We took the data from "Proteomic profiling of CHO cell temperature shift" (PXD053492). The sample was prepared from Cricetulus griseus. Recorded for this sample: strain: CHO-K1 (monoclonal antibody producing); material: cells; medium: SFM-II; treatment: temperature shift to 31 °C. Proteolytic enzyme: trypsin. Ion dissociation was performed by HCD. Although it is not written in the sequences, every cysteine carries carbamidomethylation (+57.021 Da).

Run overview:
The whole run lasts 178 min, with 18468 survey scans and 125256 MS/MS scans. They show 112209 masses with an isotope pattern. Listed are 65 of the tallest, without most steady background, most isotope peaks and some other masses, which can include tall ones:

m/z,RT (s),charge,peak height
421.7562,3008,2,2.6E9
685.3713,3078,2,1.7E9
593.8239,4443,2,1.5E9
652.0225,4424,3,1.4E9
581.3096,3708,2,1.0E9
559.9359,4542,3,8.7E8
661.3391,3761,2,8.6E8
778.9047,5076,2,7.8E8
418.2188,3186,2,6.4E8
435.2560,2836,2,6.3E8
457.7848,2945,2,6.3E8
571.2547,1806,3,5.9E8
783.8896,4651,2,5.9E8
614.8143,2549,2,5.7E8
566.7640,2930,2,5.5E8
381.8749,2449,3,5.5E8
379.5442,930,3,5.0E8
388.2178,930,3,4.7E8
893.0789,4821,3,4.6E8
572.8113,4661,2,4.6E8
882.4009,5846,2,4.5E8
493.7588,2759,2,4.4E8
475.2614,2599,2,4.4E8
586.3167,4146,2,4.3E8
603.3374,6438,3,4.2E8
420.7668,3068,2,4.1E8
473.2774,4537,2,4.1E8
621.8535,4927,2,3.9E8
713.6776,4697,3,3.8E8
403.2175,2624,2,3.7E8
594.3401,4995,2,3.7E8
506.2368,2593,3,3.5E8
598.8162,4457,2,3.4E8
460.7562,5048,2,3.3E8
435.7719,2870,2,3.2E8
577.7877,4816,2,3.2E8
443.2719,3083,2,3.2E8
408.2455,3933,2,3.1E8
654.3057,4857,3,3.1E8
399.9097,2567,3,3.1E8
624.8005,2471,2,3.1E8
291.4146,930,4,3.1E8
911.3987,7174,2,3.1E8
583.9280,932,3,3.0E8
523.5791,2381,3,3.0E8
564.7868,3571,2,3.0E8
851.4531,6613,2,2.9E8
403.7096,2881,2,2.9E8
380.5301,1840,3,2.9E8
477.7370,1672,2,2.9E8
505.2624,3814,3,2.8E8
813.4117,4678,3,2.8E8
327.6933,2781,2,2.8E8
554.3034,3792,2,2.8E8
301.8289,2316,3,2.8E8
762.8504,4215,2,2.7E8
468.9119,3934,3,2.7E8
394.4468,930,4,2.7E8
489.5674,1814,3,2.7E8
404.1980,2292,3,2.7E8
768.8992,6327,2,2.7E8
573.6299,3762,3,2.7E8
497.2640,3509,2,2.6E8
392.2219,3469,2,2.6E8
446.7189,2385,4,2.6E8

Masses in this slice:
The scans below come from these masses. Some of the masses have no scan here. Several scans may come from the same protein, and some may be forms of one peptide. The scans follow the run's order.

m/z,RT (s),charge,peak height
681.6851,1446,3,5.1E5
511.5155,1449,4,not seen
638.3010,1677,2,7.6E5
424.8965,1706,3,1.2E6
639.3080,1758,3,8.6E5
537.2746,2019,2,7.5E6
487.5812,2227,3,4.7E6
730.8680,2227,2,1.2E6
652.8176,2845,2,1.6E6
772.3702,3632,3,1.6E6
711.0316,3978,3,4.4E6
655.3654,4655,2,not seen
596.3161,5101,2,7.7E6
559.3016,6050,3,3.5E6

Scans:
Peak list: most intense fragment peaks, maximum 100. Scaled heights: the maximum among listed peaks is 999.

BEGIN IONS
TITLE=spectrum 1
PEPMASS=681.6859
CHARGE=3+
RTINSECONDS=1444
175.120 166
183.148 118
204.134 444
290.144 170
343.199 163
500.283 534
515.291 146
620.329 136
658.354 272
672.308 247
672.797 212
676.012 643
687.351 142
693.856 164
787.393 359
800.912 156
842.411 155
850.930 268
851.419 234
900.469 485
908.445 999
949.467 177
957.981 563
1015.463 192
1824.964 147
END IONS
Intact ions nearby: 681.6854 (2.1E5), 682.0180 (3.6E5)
Putative IDs:
* KVDTASNQGNKLESAPAQGK (prob. 0.99)
Assigned peaks:
y2: 204.134
b3: 343.199
y5: 500.283
b5: 515.291
b12-NH3++: 620.329
y7: 658.354
p-NH3+++: 676.012
y8: 787.393
y17-NH3++: 842.411
y17++: 850.930
y9: 900.469
y18++: 908.445
y19-NH3++: 949.467
y19++: 957.981

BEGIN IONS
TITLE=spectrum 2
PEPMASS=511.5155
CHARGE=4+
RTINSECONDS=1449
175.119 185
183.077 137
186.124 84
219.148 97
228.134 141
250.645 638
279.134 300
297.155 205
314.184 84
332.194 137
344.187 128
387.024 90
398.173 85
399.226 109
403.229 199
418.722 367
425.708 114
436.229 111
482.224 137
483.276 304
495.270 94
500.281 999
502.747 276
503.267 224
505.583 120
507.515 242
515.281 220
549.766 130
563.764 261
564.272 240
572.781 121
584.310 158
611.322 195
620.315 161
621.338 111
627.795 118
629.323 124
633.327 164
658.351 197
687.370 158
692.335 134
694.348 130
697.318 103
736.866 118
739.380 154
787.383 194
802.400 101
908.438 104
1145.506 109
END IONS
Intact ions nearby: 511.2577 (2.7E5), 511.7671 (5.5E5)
The same neutral mass as scan 1, at another charge and at about the same time. Shared peaks include that scan's b5, y5, y7 and y18++.
Putative IDs:
* KVDTASNQGNKLESAPAQGK (prob. 0.90)
Assigned peaks:
y2-H2O: 186.124
y5++: 250.645
int(PAQ): 297.155
y3-H2O: 314.184
y3: 332.194
y4: 403.229
y5: 500.281
b5: 515.281
b12-NH3++: 620.315
y7: 658.351
b14++: 736.866
y18++: 908.438

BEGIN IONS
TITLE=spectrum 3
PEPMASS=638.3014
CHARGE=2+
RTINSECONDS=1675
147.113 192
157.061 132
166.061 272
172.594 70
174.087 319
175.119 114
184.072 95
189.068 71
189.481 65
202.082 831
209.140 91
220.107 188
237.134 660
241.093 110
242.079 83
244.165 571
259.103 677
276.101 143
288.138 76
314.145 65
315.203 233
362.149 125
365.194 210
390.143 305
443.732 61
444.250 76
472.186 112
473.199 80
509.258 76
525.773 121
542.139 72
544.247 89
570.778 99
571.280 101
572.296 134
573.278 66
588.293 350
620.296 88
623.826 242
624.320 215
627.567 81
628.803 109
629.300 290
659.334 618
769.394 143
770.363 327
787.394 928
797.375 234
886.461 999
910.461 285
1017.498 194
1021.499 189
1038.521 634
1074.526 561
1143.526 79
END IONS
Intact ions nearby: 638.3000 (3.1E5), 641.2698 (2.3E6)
Putative IDs:
* NSGMVQSQEAPK (prob. 0.99)
Assigned peaks:
y1: 147.113
a2: 174.087
b2-H2O: 184.072
int(GM): 189.068
b2: 202.082
b3-H2O: 241.093
b3-NH3: 242.079
y2: 244.165
b3: 259.103
int(SGM): 276.101
int(GMV): 288.138
y3: 315.203
a4: 362.149
b4: 390.143
y8++: 443.732
y4: 444.250
b5-NH3: 472.186
int(QSQE): 473.199
y9++: 509.258
y5: 572.296
p-H2O++: 629.300
y6: 659.334
y7-NH3: 770.363
y7: 787.394
y8: 886.461
y9: 1017.498
y10: 1074.526
Apparently also in the isolation window: VHQLYETTQR/2 at m/z 637.83, with y1 175.119, b2 237.134, b3 365.194, y6 797.375, y7 910.461, y8 1038.521

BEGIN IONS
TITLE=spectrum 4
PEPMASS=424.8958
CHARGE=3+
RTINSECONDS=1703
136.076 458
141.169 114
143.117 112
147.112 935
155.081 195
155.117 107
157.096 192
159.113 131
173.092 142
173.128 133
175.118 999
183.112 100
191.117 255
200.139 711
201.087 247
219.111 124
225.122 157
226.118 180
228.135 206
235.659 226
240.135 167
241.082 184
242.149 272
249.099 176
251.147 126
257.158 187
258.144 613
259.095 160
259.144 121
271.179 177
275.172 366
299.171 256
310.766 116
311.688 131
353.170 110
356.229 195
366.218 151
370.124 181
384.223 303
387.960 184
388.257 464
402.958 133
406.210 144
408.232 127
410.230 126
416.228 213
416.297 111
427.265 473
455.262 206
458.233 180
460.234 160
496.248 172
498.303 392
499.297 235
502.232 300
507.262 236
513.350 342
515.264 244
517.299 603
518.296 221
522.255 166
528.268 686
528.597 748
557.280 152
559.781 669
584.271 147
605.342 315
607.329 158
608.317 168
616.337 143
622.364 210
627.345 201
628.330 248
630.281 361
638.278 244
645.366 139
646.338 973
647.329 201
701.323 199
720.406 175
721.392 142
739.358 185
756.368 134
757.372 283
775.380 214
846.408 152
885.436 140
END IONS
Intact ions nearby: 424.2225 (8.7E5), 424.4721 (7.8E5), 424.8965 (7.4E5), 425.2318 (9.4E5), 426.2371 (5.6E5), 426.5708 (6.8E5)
Putative IDs:
* AKVGAAEEELQK (prob. 0.99)
Assigned peaks:
y1: 147.112
b2-NH3: 183.112
b2: 200.139
int(VGA): 228.135
y2-H2O: 257.158
y2-NH3: 258.144
y2: 275.172
int(VGAA): 299.171
b4: 356.229
y3: 388.257
b5: 427.265
b6: 498.303
y4-H2O: 499.297
y4: 517.299
y10-H2O++: 528.268
b7: 627.345
y5-H2O: 628.330
y5: 646.338
b8-NH3: 739.358
y6-H2O: 757.372
y6: 775.380
y7: 846.408
b9: 885.436

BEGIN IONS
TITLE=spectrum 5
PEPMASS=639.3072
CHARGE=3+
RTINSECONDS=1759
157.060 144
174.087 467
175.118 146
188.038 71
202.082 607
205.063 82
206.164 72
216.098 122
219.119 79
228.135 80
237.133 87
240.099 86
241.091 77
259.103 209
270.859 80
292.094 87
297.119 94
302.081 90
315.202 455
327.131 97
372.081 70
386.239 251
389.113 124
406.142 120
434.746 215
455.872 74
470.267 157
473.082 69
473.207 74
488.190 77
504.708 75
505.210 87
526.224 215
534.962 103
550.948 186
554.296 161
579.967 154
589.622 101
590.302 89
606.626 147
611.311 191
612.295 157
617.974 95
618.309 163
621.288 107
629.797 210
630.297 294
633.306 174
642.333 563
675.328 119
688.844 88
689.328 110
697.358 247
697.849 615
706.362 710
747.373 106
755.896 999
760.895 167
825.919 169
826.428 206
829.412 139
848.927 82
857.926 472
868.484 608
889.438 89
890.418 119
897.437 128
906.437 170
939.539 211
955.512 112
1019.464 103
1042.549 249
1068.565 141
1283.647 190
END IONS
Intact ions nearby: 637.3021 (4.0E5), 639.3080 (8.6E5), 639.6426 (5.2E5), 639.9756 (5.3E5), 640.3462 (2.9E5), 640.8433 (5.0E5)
Compared with scan 3, this peptide measures about 640.31 Da heavier. Recurring here: that scan's b2 and b3. Moved by the same mass, divided by the ion's charge: scan 3's y9++ to 829.412 (y15++ here).
Putative IDs:
* NSGM[+15.9949]VQSQEAPKQEAPAK (prob. 0.99)
Assigned peaks:
a2: 174.087
b2: 202.082
int(GM[+15.9949]): 205.063
int(QS): 216.098
int(VQ): 228.135
b3-H2O: 241.091
b3: 259.103
int(SGM[+15.9949]): 292.094
y3: 315.202
y4: 386.239
b4-NH3: 389.113
b4: 406.142
y8++: 434.746
y9++: 470.267
b5: 505.210
int(PKQEA): 554.296
y11-NH3++: 590.302
p-CH4SO+++: 617.974
p-CH4SO+++ 13C: 618.309
p-H2O+++: 633.306
y12++: 642.333
y13-H2O++: 697.358
y13-NH3++: 697.849
y13++: 706.362
y14-NH3++: 747.373
y14++: 755.896
y15++: 829.412
y16-H2O++: 848.927
y16++: 857.926
y8: 868.484
y9: 939.539
y10: 1068.565
y12: 1283.647

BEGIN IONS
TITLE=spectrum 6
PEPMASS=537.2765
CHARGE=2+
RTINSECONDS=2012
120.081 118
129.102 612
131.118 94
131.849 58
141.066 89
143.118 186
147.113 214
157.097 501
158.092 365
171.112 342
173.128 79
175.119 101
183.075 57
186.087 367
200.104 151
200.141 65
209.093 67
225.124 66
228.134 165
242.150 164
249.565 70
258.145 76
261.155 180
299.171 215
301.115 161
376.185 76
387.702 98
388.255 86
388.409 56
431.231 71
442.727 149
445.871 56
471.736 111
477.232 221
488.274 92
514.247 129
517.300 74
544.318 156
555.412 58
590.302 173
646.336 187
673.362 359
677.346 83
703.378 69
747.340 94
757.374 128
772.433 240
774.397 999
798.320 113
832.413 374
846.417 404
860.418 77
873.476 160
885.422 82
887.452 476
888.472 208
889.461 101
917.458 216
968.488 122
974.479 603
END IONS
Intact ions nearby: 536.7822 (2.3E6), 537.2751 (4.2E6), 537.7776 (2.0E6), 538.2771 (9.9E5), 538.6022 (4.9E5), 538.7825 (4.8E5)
Compared with scan 4, this peptide measures about 199.13 Da lighter. The peaks in common include scan 4's y1, y3, y4, y5 and y7. Moved by the same mass: that scan's b4 to 157.097 (b2 here), b5 to 228.134 (b3 here), b6 to 299.171 (b4 here).
Putative IDs:
* VGAAEEELQK (prob. 0.99)
Assigned peaks:
a2: 129.102
y1: 147.113
b2: 157.097
int(GAA): 200.104
a3: 200.141
b3: 228.134
y2-NH3: 258.145
b4: 299.171
y3: 388.255
y4: 517.300
y5: 646.336
y6-H2O: 757.374
y7: 846.417
y8: 917.458
y9: 974.479
Apparently also in the isolation window: NADVELQQR/2 at m/z 536.77, with y1 175.119, b2 186.087, b3 301.115, y4 544.318, y5 673.362, y6 772.433, y7 887.452

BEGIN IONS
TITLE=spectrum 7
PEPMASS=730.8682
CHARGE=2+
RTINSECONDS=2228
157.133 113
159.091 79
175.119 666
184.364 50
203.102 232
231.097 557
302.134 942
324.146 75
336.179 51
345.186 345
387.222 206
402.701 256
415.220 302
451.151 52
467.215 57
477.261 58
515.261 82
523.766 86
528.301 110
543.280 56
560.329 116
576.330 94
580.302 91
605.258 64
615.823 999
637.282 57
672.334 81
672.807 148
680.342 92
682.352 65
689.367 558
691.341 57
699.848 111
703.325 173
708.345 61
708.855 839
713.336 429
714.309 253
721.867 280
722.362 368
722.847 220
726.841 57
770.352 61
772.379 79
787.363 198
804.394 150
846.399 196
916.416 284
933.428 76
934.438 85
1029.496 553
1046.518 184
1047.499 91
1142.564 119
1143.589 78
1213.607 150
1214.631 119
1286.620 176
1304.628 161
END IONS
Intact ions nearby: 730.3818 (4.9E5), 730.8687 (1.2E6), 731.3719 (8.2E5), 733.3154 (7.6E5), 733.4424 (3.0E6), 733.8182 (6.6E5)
Putative IDs:
* TEAILEDEQTRR (prob. 0.99)
Assigned peaks:
y1: 175.119
a2: 203.102
b2: 231.097
b3: 302.134
a4: 387.222
y6++: 402.701
b4: 415.220
y8++: 523.766
b5: 528.301
y4: 560.329
y9++: 580.302
y10++: 615.823
y5-NH3: 672.334
y11++: 680.342
y5: 689.367
p-H2O++: 721.867
p-NH3++: 722.362
y6-NH3: 787.363
y6: 804.394
y7-NH3: 916.416
y7: 933.428
y7 13C: 934.438
y8-NH3: 1029.496
y8: 1046.518
y10-NH3: 1213.607
b11: 1286.620

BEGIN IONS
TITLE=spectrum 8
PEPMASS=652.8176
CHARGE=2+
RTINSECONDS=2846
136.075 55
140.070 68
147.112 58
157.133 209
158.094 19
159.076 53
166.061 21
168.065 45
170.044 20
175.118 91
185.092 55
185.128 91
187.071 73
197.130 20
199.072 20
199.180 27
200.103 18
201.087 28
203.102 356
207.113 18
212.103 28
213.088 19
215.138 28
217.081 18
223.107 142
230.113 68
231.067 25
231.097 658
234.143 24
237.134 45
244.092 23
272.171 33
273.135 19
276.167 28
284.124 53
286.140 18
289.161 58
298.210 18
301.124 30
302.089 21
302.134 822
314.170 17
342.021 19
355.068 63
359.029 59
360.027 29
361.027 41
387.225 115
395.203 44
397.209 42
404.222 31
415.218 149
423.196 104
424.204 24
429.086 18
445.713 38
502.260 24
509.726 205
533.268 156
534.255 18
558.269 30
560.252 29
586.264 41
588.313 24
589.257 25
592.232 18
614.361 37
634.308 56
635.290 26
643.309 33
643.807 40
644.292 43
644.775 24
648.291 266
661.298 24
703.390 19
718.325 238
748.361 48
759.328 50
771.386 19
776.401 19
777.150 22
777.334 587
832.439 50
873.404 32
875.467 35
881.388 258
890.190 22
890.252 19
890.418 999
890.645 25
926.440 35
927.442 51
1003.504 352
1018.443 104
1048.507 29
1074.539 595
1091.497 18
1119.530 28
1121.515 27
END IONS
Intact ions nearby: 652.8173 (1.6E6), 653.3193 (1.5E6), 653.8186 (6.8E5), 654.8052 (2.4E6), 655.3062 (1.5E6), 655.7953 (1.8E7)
Relative to scan 7, this peptide measures about 156.10 Da lighter. Shared peaks include scan 7's b2, b3, b4 and y1. Shifted by that mass: scan 7's y4 to 404.222 (y3 here), y5 to 533.268 (y4 here), y6 to 648.291 (y5 here), y7 to 777.334 (y6 here), y8 to 890.418 (y7 here).
Putative IDs:
* TEAILEDEQTR (prob. 0.99)
Assigned peaks:
int(AI-CO): 157.133
y1-NH3: 158.094
y1: 175.118
int(AI): 185.128
int(EA): 201.087
a2: 203.102
int(QT-H2O): 212.103
b2-H2O: 213.088
int(QT): 230.113
b2: 231.097
y2: 276.167
b3-H2O: 284.124
int(AIL): 298.210
b3: 302.134
int(EAI): 314.170
a4: 387.225
b4-H2O: 397.209
y3: 404.222
b4: 415.218
y7++: 445.713
y8++: 502.260
y4: 533.268
p-H2O++: 643.807
y5: 648.291
y6-H2O: 759.328
y6: 777.334
y7: 890.418
y8: 1003.504
y9: 1074.539

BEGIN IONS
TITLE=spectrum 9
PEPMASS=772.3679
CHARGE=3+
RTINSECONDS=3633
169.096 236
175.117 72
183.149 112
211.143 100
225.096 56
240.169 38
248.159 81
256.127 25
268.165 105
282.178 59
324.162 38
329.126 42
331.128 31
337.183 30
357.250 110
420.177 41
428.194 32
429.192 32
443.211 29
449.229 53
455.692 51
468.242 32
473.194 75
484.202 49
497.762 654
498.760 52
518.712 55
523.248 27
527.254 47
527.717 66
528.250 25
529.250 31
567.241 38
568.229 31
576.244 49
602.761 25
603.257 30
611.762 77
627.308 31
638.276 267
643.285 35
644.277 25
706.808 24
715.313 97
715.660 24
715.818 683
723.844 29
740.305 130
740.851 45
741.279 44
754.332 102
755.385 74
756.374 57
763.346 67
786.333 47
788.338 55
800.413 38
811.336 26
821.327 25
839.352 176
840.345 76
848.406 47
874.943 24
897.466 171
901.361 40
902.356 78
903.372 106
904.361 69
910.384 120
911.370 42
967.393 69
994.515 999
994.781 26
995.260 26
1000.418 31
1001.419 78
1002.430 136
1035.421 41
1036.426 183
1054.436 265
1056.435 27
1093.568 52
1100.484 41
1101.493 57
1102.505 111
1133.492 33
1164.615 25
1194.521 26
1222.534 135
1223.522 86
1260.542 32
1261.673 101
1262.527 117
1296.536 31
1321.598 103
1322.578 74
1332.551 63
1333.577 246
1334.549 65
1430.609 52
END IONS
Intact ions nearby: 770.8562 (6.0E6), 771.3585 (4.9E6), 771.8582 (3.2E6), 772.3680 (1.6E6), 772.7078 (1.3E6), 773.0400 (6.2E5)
Putative IDs:
* SHVEDGDVAGSPAVPPAEQDPIK (prob. 0.90)
Assigned peaks:
int(PA): 169.096
b2: 225.096
int(SPA): 256.127
int(PAV): 268.165
b3: 324.162
y3: 357.250
b8++: 420.177
y8++: 449.229
b9++: 455.692
b10++: 484.202
y9++: 497.762
b11-H2O++: 518.712
int(PPAEQ): 523.248
b11++: 527.717
b12-H2O++: 567.241
b5: 568.229
b12++: 576.244
b13-H2O++: 602.761
b13-H2O++ 13C: 603.257
b13++: 611.762
int(PPAEQD): 638.276
y7: 800.413
b8-H2O: 821.327
b8: 839.352
y8: 897.466
b9: 910.384
b10: 967.393
y9: 994.515
b11-H2O: 1036.426
b11: 1054.436
y10: 1093.568
b12-H2O: 1133.492
y11: 1164.615
b13: 1222.534
y12: 1261.673
b14: 1321.598
Apparently also in the isolation window: LPACVVDCGTGYTK/2 at m/z 770.86, with b2 211.143, y2 248.159, b3 282.178, y4 468.242, y7 786.333, y8 901.361

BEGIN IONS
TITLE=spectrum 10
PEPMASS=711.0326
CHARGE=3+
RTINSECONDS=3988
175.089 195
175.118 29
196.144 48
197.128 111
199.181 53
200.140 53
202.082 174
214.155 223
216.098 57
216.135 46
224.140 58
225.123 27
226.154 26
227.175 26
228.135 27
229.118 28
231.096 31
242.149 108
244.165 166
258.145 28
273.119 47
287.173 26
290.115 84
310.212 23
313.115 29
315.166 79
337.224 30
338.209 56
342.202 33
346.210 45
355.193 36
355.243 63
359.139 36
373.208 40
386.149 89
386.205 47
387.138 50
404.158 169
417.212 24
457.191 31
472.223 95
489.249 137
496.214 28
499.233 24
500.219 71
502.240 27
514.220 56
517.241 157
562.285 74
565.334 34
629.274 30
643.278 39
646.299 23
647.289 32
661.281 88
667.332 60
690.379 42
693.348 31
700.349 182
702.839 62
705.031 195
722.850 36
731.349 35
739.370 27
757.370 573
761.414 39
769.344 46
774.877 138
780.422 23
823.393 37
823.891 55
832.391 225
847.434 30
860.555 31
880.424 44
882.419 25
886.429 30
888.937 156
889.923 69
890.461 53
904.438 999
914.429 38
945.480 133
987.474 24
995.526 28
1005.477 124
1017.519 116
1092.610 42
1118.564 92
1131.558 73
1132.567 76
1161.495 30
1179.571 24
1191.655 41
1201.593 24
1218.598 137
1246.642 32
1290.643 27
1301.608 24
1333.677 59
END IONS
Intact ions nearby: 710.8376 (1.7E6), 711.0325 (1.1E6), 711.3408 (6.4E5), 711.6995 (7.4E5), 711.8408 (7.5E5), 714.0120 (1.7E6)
Putative IDs:
* QLLLDSQSQLDEAKSEAQK (prob. 0.99)
Assigned peaks:
a2: 214.155
b2-H2O: 224.140
b2-NH3: 225.123
b2: 242.149
y2-NH3: 258.145
int(AKS): 287.173
b3-H2O: 337.224
b3-NH3: 338.209
int(LLD): 342.202
y3: 346.210
y5: 562.285
b5-H2O: 565.334
y12++: 667.332
y6: 690.379
p-H2O+++: 705.031
y13-NH3++: 722.850
y13++: 731.349
y7: 761.414
y14++: 774.877
b7-H2O: 780.422
y15-H2O++: 823.393
y15-NH3++: 823.891
y15++: 832.391
y16-NH3++: 880.424
y16++: 888.937
y8: 890.461
y17++: 945.480
y9-H2O: 987.474
b9-H2O: 995.526
y9: 1005.477
y10: 1118.564
y11: 1246.642
y12: 1333.677

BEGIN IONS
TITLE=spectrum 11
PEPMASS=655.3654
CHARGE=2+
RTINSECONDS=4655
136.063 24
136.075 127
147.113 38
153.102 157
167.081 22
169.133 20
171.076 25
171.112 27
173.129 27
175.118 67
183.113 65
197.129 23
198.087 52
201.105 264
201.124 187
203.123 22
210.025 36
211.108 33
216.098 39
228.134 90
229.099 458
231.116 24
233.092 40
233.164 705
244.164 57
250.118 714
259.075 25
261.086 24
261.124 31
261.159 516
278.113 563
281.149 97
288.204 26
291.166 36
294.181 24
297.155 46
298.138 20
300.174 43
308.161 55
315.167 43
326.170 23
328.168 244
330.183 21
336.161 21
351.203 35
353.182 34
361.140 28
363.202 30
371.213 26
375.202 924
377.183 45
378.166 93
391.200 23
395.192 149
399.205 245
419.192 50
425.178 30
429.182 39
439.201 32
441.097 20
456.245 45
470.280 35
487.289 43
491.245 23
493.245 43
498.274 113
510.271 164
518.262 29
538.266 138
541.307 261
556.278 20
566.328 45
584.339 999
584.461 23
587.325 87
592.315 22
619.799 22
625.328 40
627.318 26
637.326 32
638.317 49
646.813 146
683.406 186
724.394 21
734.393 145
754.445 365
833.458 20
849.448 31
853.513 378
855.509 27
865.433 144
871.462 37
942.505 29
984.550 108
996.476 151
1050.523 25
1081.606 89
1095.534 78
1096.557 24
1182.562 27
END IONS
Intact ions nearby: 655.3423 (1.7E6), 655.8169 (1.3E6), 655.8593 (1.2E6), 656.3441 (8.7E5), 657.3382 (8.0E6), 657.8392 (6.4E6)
Putative IDs:
* EVPMVAVPPVGSK (prob. 0.90)
Assigned peaks:
y1: 147.113
a2: 201.124
b2-H2O: 211.108
y3: 291.166
int(VPP): 294.181
b3-H2O: 308.161
b3: 326.170
int(VPM): 328.168
int(PPVG): 351.203
int(PMVA): 399.205
b4-H2O: 439.201
y5: 487.289
int(PMVAV): 498.274
b5-H2O: 538.266
y11++: 541.307
b5: 556.278
y6-H2O: 566.328
y6: 584.339
b6: 627.318
y7: 683.406
y8: 754.445
y9: 853.513
y10: 984.550
y11: 1081.606

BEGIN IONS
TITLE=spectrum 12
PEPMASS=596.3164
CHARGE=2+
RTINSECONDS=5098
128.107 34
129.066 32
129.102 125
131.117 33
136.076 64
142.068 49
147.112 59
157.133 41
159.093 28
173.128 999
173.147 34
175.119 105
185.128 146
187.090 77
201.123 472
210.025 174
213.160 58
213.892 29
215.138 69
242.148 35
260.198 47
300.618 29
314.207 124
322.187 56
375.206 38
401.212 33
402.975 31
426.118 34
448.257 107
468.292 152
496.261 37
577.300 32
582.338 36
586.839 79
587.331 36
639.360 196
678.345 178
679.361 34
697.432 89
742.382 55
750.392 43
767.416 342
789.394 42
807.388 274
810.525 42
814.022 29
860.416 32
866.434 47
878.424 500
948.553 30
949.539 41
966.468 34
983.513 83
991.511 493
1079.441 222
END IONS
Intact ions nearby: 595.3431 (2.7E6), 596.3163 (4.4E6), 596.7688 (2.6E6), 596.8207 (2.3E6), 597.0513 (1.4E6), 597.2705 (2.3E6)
Putative IDs:
* SILAETEGMLK (prob. 0.99)
Assigned peaks:
y1-H2O: 129.102
y1: 147.112
int(LA-CO): 157.133
a2: 173.128
int(LA): 185.128
b2: 201.123
y2: 260.198
b3: 314.207
y4: 448.257
y9++: 496.261
y5: 577.300
y6: 678.345
y7: 807.388
y8-H2O: 860.416
y8: 878.424
y9: 991.511

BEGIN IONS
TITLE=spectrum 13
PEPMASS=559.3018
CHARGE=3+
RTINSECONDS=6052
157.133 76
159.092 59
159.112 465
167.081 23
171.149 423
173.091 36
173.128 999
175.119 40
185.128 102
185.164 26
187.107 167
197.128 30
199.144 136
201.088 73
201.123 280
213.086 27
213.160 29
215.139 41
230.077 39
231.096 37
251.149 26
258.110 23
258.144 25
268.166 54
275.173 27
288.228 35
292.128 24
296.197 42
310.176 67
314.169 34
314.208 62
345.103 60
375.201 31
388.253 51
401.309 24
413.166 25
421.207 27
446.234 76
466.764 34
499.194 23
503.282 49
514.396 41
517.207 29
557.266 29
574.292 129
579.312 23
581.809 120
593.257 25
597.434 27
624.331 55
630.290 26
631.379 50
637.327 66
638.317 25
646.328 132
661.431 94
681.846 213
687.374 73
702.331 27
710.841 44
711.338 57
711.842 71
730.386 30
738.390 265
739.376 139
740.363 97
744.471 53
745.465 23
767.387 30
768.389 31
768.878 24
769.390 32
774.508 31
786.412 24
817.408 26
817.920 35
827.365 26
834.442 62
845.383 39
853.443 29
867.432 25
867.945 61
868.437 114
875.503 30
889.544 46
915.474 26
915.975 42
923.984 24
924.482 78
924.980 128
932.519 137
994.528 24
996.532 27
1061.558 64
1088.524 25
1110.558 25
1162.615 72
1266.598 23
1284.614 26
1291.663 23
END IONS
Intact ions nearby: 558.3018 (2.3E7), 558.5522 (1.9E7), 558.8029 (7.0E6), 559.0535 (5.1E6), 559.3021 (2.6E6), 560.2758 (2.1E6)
Against scan 12, this peptide measures about 484.27 Da heavier. Shared peaks include scan 12's b2 and b3. Moved by the same mass: that scan's y1 to 631.379 (y5 here), y2 to 744.471 (y6 here), y4 to 932.519 (y8 here), y5 to 1061.558 (y9 here), y6 to 1162.615 (y10 here).
Putative IDs:
* SILAETEGMLKDLQK (prob. 0.99)
Assigned peaks:
a2: 173.128
b2: 201.123
y2-NH3: 258.144
y2: 275.173
b3-H2O: 296.197
int(LAE): 314.169
b3: 314.208
y3: 388.253
y8++: 466.764
y4: 503.282
y10++: 581.809
y5: 631.379
y11-H2O++: 637.327
y11++: 646.328
y12++: 681.846
y13++: 738.390
y6: 744.471
y14-NH3++: 786.412
y7: 875.503
y8: 932.519
y9: 1061.558
y10: 1162.615
y11: 1291.663
Apparently also in the isolation window: QMEQISQFLQAAER/3 at m/z 560.28, with y1 175.119, y4 446.234, b4 517.207, y5 574.292, b5 630.290, y6 687.374, y7 834.442, b7 845.383

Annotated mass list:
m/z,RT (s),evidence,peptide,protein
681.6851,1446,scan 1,KVDTASNQGNKLESAPAQGK,Rrbp1
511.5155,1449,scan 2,KVDTASNQGNKLESAPAQGK,Rrbp1
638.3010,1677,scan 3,NSGMVQSQEAPK,Rrbp1
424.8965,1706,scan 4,AKVGAAEEELQK,Rrbp1
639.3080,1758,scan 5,NSGM[+15.9949]VQSQEAPKQEAPAK,Rrbp1
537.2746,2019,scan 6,VGAAEEELQK,Rrbp1
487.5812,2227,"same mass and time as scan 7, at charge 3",TEAILEDEQTRR,Rrbp1
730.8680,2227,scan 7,TEAILEDEQTRR,Rrbp1
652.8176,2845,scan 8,TEAILEDEQTR,Rrbp1
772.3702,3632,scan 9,SHVEDGDVAGSPAVPPAEQDPIK,Rrbp1
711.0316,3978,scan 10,QLLLDSQSQLDEAKSEAQK,Rrbp1
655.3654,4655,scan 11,EVPMVAVPPVGSK,Rrbp1
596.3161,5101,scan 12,SILAETEGMLK,Rrbp1
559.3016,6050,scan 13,SILAETEGMLKDLQK,Rrbp1

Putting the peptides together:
- Scans 1, 2, 3, 4, 5, 6, 7, 8, 9, 10, 11, 12 and 13: 12 peptides of Ribosome-binding protein 1 (Rrbp1, A0A9J7G634). These scans cover residues 176-188, 711-748, 1252-1266, 1277-1288, 1347-1365, 1382-1404 and 1412-1423 of its 1526 residues.